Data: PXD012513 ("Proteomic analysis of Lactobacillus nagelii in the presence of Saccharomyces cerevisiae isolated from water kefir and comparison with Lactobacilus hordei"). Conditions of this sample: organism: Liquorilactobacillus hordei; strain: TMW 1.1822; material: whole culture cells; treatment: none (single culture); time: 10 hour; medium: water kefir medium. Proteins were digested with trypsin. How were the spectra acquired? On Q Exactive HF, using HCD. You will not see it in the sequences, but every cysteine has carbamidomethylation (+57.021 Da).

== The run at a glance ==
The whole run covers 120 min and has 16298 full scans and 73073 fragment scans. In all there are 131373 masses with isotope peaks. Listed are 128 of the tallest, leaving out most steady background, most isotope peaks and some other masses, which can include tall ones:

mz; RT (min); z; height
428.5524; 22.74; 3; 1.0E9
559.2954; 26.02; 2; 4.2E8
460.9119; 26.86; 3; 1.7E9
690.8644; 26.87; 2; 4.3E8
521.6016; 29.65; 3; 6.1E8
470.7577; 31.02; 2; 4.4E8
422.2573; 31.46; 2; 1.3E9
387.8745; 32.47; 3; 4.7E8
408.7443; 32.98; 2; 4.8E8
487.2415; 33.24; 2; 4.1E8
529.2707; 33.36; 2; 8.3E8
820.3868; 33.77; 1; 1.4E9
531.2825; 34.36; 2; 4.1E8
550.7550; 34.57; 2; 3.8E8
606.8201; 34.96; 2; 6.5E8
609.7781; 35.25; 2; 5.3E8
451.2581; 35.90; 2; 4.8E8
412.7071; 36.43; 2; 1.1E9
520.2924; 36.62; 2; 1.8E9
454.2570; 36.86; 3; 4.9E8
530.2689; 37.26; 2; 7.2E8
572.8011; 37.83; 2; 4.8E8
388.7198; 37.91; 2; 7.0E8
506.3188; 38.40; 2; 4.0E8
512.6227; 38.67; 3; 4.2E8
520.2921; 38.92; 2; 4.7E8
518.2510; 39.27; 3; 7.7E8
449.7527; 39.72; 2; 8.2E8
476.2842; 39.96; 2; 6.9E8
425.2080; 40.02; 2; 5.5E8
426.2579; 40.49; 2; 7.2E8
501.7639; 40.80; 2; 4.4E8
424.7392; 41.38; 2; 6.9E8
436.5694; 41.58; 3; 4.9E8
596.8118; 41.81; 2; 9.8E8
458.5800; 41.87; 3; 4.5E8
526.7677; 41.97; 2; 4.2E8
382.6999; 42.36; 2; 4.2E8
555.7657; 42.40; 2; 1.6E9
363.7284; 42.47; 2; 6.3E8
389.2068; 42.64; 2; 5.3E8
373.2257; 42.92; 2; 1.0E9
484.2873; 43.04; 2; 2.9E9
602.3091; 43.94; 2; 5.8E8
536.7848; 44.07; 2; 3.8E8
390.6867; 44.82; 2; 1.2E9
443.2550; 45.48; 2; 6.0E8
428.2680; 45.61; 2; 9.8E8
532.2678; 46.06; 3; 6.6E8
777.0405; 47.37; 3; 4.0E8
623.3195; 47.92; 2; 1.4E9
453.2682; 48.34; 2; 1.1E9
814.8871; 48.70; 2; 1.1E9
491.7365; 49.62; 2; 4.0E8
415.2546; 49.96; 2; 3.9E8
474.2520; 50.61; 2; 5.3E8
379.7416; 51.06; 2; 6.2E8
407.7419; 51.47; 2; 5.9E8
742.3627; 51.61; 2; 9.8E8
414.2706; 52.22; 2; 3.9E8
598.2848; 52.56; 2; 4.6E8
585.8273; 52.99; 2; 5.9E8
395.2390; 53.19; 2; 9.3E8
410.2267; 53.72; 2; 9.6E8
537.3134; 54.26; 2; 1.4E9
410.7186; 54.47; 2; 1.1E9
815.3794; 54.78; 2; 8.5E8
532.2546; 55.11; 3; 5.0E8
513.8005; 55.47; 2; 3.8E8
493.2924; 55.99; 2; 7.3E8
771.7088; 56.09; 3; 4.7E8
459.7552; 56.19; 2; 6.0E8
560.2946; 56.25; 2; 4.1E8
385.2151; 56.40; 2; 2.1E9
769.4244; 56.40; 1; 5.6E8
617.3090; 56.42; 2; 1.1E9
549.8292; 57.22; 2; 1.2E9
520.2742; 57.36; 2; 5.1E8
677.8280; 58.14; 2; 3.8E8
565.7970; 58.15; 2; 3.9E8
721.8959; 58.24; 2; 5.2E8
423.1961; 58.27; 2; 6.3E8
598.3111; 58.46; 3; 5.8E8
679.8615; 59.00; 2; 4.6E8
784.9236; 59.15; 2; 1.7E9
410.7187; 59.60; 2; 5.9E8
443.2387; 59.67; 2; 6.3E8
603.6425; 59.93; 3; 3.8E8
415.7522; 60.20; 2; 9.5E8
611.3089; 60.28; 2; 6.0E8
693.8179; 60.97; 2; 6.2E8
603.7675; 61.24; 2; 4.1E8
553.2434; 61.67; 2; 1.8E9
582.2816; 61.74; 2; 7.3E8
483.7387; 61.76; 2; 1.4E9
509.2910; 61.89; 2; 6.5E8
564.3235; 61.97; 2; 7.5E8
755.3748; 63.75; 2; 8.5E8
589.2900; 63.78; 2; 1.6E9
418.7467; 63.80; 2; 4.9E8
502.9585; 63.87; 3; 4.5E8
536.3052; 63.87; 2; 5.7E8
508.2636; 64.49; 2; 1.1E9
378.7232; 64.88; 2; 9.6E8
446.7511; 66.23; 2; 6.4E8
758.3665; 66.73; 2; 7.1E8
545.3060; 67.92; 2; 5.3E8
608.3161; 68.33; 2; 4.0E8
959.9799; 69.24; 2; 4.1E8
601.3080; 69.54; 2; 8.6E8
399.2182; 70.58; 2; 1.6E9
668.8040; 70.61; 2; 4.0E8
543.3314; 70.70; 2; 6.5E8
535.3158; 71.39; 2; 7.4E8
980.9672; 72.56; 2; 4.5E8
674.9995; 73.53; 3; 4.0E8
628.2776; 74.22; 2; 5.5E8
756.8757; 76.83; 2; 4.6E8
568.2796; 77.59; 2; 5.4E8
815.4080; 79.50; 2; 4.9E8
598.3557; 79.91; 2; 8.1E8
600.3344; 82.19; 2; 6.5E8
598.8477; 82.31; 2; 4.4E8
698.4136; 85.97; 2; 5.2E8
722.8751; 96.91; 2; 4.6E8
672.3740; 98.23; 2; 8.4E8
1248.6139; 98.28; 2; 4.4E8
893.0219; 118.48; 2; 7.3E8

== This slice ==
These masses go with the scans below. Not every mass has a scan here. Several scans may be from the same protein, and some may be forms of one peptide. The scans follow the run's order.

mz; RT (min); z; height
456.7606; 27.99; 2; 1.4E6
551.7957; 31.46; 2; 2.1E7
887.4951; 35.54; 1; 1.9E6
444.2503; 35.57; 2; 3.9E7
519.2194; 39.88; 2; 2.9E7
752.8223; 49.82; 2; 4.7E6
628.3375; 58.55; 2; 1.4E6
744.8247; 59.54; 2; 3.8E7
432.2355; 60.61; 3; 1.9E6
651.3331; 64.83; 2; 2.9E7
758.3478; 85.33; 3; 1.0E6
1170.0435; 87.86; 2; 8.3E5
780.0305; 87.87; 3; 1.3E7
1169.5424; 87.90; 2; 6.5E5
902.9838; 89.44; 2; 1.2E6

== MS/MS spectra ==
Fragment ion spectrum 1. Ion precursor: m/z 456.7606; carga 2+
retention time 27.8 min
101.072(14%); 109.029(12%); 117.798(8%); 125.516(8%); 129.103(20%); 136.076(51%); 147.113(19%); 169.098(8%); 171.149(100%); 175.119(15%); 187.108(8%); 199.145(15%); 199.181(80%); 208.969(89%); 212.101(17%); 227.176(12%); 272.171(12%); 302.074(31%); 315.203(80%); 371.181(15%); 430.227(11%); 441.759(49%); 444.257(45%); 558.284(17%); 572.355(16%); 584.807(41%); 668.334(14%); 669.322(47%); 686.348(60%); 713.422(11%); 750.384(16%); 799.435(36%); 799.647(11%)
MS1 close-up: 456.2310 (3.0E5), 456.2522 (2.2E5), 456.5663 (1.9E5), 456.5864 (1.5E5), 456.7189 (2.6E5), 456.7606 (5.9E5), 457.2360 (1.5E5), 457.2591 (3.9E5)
Hits:
#1 ILQQDPAK [confident]
Protein: Lipoprotein (BSQ49_09615, A0A3Q8CMH1, Liquorilactobacillus hordei)
Peak labels:
y1 147.113
y3 315.203
y4 430.227
y5 558.284
y6 686.348
y7 799.435
b2 227.176
y1-H2O 129.103
y6-H2O 668.334
y6-NH3 669.322
a2 199.181
imm Q 101.072

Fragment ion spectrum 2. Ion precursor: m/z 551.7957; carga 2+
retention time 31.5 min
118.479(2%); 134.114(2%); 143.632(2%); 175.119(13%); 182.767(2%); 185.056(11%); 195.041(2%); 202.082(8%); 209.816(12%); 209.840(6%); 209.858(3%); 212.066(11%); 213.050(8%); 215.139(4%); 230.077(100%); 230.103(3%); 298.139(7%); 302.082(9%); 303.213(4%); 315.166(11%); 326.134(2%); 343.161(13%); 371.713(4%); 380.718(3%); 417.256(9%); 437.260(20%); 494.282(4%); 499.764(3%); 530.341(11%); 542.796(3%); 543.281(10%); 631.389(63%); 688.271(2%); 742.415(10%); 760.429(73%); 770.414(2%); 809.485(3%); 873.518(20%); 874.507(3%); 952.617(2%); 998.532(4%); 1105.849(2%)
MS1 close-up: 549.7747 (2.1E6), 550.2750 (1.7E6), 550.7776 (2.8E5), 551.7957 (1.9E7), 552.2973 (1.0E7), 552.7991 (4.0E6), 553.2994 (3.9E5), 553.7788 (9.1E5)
Hits:
#1 DNIETLNKR [confident]
Protein: Nucleotide pyrophosphohydrolase (BSQ49_07820, A0A3S6QQY2, Liquorilactobacillus hordei)
Peak labels:
y1 175.119
y2 303.213
y3 417.256
y4 530.341
y5 631.389
y6 760.429
y6 2+ 380.718
y7 873.518
y7 2+ 437.260
y8 2+ 494.282
b2 230.077
b3 343.161
y6-H2O 742.415
y6-H2O 2+ 371.713
b2-H2O 212.066
b2-NH3 213.050
b3-NH3 326.134
a2 202.082
a3 315.166
parent-H2O 2+ 542.796
parent-NH3 2+ 543.281
int TL 215.139

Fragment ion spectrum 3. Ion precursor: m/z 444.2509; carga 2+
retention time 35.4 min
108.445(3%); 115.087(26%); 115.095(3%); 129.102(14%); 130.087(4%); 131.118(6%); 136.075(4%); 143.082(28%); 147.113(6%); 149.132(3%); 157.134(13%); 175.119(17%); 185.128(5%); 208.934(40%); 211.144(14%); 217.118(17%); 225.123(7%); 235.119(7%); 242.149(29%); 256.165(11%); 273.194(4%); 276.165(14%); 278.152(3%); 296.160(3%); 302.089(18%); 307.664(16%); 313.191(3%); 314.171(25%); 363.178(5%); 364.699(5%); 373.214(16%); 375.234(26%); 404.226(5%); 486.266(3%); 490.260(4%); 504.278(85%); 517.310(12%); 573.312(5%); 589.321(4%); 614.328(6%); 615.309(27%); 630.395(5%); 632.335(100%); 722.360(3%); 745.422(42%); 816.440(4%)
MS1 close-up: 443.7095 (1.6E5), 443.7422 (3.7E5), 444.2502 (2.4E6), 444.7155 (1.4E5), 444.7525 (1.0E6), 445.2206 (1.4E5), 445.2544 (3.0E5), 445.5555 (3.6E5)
Hits:
#1 AAIQESLR [confident]
Protein: Vacuolar protein sorting-associated protein 27 (VPS27, P40343, Saccharomyces cerevisiae)
Peak labels:
y1 175.119
y3 375.234
y4 504.278
y5 632.335
y6 745.422
y6 2+ 373.214
b2 143.082
b3 256.165
y4-H2O 486.266
y5-H2O 614.328
y5-NH3 615.309
y5-H2O 2+ 307.664
y6-NH3 2+ 364.699
a2 115.087
int AI-CO 157.134
int AI 185.128
int IQ 242.149

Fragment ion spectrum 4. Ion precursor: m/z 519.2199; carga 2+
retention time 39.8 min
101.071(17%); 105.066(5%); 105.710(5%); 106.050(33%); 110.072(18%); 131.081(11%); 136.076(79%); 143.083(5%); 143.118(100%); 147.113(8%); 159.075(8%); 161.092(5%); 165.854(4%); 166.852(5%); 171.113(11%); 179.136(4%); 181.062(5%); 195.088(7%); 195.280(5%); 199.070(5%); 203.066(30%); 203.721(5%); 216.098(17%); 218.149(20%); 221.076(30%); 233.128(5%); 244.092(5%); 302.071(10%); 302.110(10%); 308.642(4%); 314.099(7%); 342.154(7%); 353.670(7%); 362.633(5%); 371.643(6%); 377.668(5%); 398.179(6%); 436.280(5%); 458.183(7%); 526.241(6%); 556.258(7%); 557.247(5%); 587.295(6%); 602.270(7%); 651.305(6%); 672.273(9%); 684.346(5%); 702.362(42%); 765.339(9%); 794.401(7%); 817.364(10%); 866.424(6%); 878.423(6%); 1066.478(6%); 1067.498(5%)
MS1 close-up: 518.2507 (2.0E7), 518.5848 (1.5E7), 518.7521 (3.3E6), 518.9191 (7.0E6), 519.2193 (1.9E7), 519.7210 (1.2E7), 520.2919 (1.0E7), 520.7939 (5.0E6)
Hits:
#1 YPHGFSQDS [fairly confident]
Protein: Nucleotide pyrophosphohydrolase (BSQ49_07820, A0A3S6QQY2, Liquorilactobacillus hordei)
Peak labels:
y1 106.050
y2 221.076
b3 398.179
b5 602.270
b7 817.364
y2-H2O 203.066
b8-NH3 2+ 458.183
a2 233.128
int HGF 342.154
int PHGFS 526.241
imm Q 101.071
imm H 110.072
imm Y 136.076

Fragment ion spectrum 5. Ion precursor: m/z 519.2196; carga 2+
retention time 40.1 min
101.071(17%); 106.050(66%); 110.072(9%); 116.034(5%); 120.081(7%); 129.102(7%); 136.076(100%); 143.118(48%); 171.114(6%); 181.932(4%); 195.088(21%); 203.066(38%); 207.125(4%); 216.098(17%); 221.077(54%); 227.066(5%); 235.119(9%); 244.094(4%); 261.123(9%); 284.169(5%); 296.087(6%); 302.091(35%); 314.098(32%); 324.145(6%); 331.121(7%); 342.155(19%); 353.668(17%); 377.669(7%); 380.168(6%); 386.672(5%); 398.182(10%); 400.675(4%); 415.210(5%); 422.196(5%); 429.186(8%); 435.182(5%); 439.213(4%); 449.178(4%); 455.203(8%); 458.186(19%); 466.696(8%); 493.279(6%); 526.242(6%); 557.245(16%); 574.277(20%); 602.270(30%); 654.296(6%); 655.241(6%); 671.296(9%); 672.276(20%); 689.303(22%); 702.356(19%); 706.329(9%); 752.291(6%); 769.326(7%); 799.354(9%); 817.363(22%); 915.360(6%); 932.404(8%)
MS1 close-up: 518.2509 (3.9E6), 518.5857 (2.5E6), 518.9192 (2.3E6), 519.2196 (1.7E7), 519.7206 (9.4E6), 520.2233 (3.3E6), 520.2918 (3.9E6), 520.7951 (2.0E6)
Same precursor as scan 4 and at about the same time. Recurring here: scan 4's b3, b5, b7, y1 and y2.
Hits:
#1 YPHGFSQDS [confident]
Protein: Nucleotide pyrophosphohydrolase (BSQ49_07820, A0A3S6QQY2, Liquorilactobacillus hordei)
Peak labels:
y1 106.050
y2 221.077
b2 261.123
b3 398.182
b4 455.203
b5 602.270
b6 689.303
b7 817.363
b8 2+ 466.696
y2-H2O 203.066
y3-H2O 331.121
b3-H2O 380.168
b6-H2O 671.296
b7-H2O 799.354
b7-NH3 2+ 400.675
b8-NH3 915.360
b8-NH3 2+ 458.186
a5 574.277
int HG 195.088
int PH-CO 207.125
int SQ 216.098
int PH 235.119
int QD 244.094
int HGF 342.155
int HGFS 429.186
int PHGFS 526.242
int PHGFSQ 654.296
imm Q 101.071
imm H 110.072
imm F 120.081
imm Y 136.076

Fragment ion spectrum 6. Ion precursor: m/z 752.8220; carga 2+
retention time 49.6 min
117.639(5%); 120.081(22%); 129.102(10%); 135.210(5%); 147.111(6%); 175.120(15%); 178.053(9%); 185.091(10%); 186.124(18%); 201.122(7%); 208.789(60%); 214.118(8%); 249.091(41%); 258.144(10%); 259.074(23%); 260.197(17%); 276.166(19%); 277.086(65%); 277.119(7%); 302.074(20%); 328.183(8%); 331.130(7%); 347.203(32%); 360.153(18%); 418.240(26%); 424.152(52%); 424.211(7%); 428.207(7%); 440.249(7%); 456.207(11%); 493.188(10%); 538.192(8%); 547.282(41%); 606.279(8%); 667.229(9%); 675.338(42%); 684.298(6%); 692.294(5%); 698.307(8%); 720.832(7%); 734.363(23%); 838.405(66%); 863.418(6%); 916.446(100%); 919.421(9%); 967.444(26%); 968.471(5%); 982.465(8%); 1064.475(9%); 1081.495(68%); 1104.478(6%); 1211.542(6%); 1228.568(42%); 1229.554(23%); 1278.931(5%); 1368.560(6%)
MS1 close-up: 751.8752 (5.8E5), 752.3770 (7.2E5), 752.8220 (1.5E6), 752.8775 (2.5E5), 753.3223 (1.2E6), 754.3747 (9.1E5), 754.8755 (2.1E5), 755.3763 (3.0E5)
Hits:
#1 M[Oxidation]EFNEYQEAATR [confident]
Protein: Nucleotide pyrophosphohydrolase (BSQ49_07820, A0A3S6QQY2, Liquorilactobacillus hordei)
Peak labels:
y1 175.120
y2 276.166
y3 347.203
y4 418.240
y5 547.282
y6 675.338
y7 838.405
y8 967.444
y9 1081.495
y10 1228.568
b2 277.086
b3 424.152
b4 538.192
b5 667.229
y9-NH3 1064.475
y10-NH3 1211.542
b2-H2O 259.074
b3-CH4SO 360.153
a2 249.091
int EF 277.119
imm F 120.081

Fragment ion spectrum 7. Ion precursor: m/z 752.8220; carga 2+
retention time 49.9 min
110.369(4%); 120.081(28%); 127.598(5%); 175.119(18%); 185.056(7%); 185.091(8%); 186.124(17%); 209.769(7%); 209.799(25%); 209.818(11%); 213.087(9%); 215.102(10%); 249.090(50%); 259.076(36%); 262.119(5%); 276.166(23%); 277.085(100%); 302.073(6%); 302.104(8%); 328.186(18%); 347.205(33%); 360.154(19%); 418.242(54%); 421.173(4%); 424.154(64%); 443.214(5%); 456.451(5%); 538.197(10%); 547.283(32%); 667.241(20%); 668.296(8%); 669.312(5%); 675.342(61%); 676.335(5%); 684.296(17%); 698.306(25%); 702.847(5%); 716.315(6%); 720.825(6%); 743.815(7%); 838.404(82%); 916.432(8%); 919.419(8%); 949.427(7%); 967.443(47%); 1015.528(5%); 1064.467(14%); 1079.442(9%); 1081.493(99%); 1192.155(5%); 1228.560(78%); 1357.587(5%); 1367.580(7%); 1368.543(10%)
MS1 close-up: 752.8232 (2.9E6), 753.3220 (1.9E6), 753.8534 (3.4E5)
The same precursor as scan 6 and at about the same time. Shared peaks include that scan's y3, y4, y5, y6, y7, y8, y9 and y10.
Hits:
#1 M[Oxidation]EFNEYQEAATR [confident]
Protein: Nucleotide pyrophosphohydrolase (BSQ49_07820, A0A3S6QQY2, Liquorilactobacillus hordei)
Peak labels:
y1 175.119
y2 276.166
y3 347.205
y4 418.242
y5 547.283
y6 675.342
y7 838.404
y8 967.443
y9 1081.493
y10 1228.560
b2 277.085
b3 424.154
b4 538.197
b5 667.241
y9-NH3 1064.467
b2-CH4SO 213.087
b2-H2O 259.076
b3-CH4SO 360.154
a2 249.090
parent-CH4SO 2+ 720.825
parent-H2O 2+ 743.815
int FN 262.119
int EYQ 421.173
imm F 120.081

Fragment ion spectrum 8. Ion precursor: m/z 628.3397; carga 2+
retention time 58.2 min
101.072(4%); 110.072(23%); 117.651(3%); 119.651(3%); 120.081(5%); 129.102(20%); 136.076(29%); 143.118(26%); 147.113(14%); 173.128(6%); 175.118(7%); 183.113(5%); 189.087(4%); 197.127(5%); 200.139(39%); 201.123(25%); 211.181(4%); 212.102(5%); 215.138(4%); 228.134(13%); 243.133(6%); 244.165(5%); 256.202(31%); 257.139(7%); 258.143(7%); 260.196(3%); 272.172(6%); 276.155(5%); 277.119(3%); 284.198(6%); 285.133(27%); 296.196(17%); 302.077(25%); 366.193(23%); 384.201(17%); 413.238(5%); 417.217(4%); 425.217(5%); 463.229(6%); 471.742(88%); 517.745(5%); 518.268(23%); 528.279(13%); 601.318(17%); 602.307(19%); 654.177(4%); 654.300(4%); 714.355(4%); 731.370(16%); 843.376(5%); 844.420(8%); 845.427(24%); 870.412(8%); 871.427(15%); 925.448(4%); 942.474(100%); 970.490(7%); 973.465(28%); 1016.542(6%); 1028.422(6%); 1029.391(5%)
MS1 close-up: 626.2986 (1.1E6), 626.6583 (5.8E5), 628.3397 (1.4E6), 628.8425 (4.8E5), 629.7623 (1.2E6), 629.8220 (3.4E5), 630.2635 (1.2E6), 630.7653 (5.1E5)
Hits:
#1 ISIPNNVTNAGR [confident]
Protein: Lipoprotein (BSQ49_09615, A0A3Q8CMH1, Liquorilactobacillus hordei)
Peak labels:
y1 175.118
y4 417.217
y5 518.268
y7 731.370
y7 2+ 366.193
y8 845.427
y9 942.474
y9 2+ 471.742
y10 2+ 528.279
b2 201.123
y7-NH3 714.355
y9-NH3 925.448
y9-NH3 2+ 463.229
b2-H2O 183.113
b3-H2O 296.196
a2 173.128
int PN 212.102
int PNNV 425.217

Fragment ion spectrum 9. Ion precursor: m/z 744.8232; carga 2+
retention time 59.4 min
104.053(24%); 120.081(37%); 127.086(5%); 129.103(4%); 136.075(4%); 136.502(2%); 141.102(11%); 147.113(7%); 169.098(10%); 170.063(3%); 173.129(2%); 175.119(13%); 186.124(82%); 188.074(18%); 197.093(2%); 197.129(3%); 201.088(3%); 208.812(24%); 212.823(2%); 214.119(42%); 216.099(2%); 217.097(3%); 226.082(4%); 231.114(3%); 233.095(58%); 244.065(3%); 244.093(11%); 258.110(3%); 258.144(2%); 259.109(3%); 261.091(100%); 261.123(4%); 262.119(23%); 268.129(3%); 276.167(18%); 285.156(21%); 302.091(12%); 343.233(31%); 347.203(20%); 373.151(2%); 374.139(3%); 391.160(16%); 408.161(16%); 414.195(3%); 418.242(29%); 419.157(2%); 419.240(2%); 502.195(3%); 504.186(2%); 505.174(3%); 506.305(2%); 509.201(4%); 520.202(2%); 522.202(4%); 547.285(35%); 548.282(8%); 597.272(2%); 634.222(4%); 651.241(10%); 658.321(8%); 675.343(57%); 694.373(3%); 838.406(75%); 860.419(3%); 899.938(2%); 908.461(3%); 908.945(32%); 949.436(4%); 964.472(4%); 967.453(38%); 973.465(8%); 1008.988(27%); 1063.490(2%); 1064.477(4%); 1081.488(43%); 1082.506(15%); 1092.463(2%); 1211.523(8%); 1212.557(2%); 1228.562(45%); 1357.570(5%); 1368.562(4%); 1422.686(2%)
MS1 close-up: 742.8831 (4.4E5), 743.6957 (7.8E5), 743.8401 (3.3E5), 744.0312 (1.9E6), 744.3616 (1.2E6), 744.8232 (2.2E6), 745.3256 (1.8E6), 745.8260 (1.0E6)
Against scan 6, this peptide measures about 16.00 Da lighter. Recurring here: scan 6's y3, y4, y5, y6, y7, y8, y9 and y10. Moved by the same mass: that scan's b2 to 261.091, b3 to 408.161, b4 to 522.202, b5 to 651.241.
Hits:
#1 MEFNEYQEAATR [confident]
Protein: Nucleotide pyrophosphohydrolase (BSQ49_07820, A0A3S6QQY2, Liquorilactobacillus hordei)
Peak labels:
y1 175.119
y2 276.167
y3 347.203
y4 418.242
y5 547.285
y6 675.343
y7 838.406
y8 967.453
y9 1081.488
y10 1228.562
b2 261.091
b3 408.161
b4 522.202
b5 651.241
y6-NH3 658.321
y8-H2O 949.436
y9-H2O 1063.490
b4-NH3 505.174
b5-NH3 634.222
a2 233.095
int EA 201.088
int NE-CO 216.099
int NE-H2O 226.082
int NE 244.093
int QE 258.110
int FN 262.119
int EFN-H2O 373.151
int EFN 391.160
int EFNE 520.202
imm M 104.053
imm F 120.081
imm Y 136.075

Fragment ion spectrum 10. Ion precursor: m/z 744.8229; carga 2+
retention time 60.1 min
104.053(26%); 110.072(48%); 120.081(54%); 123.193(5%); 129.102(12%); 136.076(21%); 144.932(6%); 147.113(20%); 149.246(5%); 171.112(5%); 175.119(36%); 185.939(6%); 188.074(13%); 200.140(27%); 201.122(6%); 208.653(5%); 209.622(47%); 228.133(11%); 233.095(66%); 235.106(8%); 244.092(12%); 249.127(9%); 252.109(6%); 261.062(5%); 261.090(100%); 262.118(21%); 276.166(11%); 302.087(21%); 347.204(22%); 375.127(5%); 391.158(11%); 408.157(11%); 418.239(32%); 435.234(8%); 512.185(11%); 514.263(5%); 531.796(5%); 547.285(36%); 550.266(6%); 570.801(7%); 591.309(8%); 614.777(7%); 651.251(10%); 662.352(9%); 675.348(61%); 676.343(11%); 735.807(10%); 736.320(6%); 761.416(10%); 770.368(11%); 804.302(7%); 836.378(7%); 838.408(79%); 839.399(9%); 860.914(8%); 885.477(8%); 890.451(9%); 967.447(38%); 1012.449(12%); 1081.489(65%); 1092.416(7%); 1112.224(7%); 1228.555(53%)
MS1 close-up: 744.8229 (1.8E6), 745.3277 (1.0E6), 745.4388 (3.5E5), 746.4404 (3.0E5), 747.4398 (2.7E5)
Same precursor as scan 9. Shared peaks include scan 9's y3, y4, y5, y6, y7, y8, y9 and y10.
Hits:
#1 MEFNEYQEAATR [confident]
Protein: Nucleotide pyrophosphohydrolase (BSQ49_07820, A0A3S6QQY2, Liquorilactobacillus hordei)
Peak labels:
y1 175.119
y2 276.166
y3 347.204
y4 418.239
y5 547.285
y6 675.348
y7 838.408
y8 967.447
y9 1081.489
y10 1228.555
y10 2+ 614.777
b2 261.090
b3 408.157
b5 651.251
a2 233.095
parent-H2O 2+ 735.807
parent-NH3 2+ 736.320
int NE 244.092
int FN 262.118
int EFN 391.158
imm M 104.053
imm F 120.081
imm Y 136.076

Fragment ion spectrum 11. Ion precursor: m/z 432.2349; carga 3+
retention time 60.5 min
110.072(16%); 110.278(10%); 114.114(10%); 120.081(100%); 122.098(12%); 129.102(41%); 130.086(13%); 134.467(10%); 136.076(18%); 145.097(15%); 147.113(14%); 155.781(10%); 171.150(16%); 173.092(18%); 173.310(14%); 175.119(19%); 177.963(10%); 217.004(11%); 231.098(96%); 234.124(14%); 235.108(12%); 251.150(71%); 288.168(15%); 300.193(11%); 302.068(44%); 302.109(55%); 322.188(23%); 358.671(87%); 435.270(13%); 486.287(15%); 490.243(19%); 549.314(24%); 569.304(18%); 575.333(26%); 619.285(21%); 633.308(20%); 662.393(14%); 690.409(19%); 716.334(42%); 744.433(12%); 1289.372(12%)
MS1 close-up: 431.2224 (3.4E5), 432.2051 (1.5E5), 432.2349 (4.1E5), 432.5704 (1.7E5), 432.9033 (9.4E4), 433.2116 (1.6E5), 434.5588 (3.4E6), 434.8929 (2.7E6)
Hits:
#1 LHALNLM[Oxidation]RVPD [confident]
Protein: Aspartate-semialdehyde dehydrogenase (asd, A0A3S6QPN3, Liquorilactobacillus hordei)
Peak labels:
y2 231.098
y5 633.308
b2 251.150
b3 322.188
b4 435.270
b5 549.314
b6 662.393
y5-CH4SO 569.304
imm H 110.072

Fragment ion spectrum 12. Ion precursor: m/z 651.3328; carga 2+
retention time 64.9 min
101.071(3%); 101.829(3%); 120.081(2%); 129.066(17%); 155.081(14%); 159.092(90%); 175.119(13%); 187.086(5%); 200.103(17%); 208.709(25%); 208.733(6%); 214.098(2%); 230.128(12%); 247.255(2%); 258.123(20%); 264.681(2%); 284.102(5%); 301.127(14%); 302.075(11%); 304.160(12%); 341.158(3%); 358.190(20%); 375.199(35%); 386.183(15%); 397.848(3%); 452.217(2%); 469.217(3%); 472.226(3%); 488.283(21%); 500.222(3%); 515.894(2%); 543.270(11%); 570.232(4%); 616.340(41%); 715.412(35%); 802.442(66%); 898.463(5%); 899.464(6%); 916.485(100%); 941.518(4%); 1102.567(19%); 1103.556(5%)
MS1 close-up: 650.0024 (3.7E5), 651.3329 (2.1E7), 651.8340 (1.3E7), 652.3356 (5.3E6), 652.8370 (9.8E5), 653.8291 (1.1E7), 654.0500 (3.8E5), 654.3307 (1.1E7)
Hits:
#1 GAAWNSVQIAER [confident]
Protein: Aspartate-semialdehyde dehydrogenase (asd, A0A3S6QPN3, Liquorilactobacillus hordei)
Peak labels:
y1 175.119
y2 304.160
y3 375.199
y4 488.283
y5 616.340
y6 715.412
y7 802.442
y8 916.485
y9 1102.567
b2 129.066
b3 200.103
b4 386.183
b5 500.222
y8-NH3 899.464
y9-NH3 2+ 543.270
b6-NH3 570.232
a2 101.071
a4 358.190
int AW-CO 230.128
int AW 258.123
int WN 301.127
imm W 159.092

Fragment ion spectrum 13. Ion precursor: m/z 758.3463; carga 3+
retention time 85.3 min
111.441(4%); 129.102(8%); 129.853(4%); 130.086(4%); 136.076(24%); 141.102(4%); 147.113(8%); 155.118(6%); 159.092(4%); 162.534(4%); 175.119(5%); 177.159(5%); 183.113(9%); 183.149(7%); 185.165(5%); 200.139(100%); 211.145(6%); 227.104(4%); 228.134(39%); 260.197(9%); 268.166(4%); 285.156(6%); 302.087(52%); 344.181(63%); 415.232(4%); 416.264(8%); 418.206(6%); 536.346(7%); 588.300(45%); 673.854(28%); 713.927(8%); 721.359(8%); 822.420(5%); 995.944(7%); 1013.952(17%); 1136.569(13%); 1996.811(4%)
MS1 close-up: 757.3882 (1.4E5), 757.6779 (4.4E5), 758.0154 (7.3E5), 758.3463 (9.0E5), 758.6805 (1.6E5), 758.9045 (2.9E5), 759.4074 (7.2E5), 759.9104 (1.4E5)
Hits: unknown

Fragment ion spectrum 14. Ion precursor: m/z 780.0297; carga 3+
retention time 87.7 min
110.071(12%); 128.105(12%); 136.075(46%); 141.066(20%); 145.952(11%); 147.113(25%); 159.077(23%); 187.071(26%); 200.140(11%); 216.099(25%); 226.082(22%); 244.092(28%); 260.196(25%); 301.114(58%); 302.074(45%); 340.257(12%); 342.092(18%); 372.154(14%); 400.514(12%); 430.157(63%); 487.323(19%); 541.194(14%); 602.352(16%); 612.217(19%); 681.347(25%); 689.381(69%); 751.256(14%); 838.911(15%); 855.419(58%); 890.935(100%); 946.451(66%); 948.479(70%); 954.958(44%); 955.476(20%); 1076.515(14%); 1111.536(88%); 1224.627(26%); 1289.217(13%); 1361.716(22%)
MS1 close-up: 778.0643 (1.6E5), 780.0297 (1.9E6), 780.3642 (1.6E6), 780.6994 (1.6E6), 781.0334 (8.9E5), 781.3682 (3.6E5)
Hits:
#1 ADNEQANSFHLYCVSDNLLK [confident]
Protein: Aspartate-semialdehyde dehydrogenase (asd, A0A3S6QPN3, Liquorilactobacillus hordei)
Peak labels:
y1 147.113
y2 260.196
y4 487.323
y5 602.352
y6 689.381
y8 948.479
y9 1111.536
y10 1224.627
y11 2+ 681.347
y14 2+ 855.419
y15 2+ 890.935
y16 2+ 954.958
y18 2+ 1076.515
b2 187.071
b3 301.114
b4 430.157
y16-NH3 2+ 946.451
b5-NH3 541.194
b6-NH3 612.217
a2 159.077
int NE-CO 216.099
int NE-H2O 226.082
int NE 244.092
int NEQ 372.154
imm H 110.071
imm Y 136.075

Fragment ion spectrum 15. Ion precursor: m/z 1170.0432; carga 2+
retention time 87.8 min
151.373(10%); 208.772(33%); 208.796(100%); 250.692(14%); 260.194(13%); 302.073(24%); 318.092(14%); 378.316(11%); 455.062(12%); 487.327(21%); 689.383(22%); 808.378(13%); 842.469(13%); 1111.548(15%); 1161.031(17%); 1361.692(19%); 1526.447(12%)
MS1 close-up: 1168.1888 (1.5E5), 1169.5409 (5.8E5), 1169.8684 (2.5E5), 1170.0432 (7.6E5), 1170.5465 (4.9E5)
Hits:
#1 ADNEQANSFHLYCVSDNLLK selected as M+1 [fairly confident]
Protein: Aspartate-semialdehyde dehydrogenase (asd, A0A3S6QPN3, Liquorilactobacillus hordei)
Peak labels:
y2 260.194
y4 487.327
y6 689.383
y9 1111.548
y11 1361.692
parent-NH3 2+ 1161.031

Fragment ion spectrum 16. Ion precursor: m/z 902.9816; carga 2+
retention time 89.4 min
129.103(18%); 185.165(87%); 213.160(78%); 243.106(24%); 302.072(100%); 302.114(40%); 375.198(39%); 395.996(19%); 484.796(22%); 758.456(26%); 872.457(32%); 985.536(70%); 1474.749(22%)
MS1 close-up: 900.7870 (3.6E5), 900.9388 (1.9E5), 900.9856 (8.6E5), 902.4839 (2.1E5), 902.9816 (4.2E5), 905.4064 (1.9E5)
Hits:
#1 LVSFSDGILANQALNNK selected as M+1 [fairly confident]
Protein: Lipoprotein (BSQ49_09615, A0A3Q8CMH1, Liquorilactobacillus hordei)
Peak labels:
y3 375.198
y8 872.457
y9 985.536
b2 213.160
y1-H2O 129.103
a2 185.165

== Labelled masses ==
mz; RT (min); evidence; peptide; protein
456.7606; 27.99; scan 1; ILQQDPAK; Lipoprotein (A0A3Q8CMH1)
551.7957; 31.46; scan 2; DNIETLNKR; Nucleotide pyrophosphohydrolase (A0A3S6QQY2)
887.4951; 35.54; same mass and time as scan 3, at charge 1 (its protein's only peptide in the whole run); AAIQESLR; VPS27 (rests on one peptide)
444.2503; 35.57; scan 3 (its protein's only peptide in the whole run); AAIQESLR; VPS27 (rests on one peptide)
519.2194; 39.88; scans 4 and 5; YPHGFSQDS; Nucleotide pyrophosphohydrolase (A0A3S6QQY2)
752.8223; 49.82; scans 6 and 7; M[Oxidation]EFNEYQEAATR; Nucleotide pyrophosphohydrolase (A0A3S6QQY2)
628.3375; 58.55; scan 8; ISIPNNVTNAGR; Lipoprotein (A0A3Q8CMH1)
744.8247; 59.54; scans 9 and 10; MEFNEYQEAATR; Nucleotide pyrophosphohydrolase (A0A3S6QQY2)
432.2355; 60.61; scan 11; LHALNLM[Oxidation]RVPD; asd
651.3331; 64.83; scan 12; GAAWNSVQIAER; asd
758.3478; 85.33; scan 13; no label; -
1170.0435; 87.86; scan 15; ADNEQANSFHLYCVSDNLLK selected as M+1; asd
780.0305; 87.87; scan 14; ADNEQANSFHLYCVSDNLLK; asd
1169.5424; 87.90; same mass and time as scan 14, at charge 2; ADNEQANSFHLYCVSDNLLK; asd
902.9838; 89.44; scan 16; LVSFSDGILANQALNNK selected as M+1; Lipoprotein (A0A3Q8CMH1)

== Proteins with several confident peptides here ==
- Scans 1, 8 and 16: 3 peptides of Lipoprotein (BSQ49_09615, A0A3Q8CMH1, Liquorilactobacillus hordei). These scans cover residues 68-84, 138-149 and 184-191 of its 284 residues.
- Scans 2, 4, 5, 6, 7, 9 and 10: 3 peptides of Nucleotide pyrophosphohydrolase (BSQ49_07820, A0A3S6QQY2, Liquorilactobacillus hordei). These scans cover residues 1-12 and 82-99 of its 99 residues.
- Scans 11, 12, 14 and 15: 3 peptides of Aspartate-semialdehyde dehydrogenase (asd, A0A3S6QPN3, Liquorilactobacillus hordei). These scans cover residues 307-349 of its 349 residues.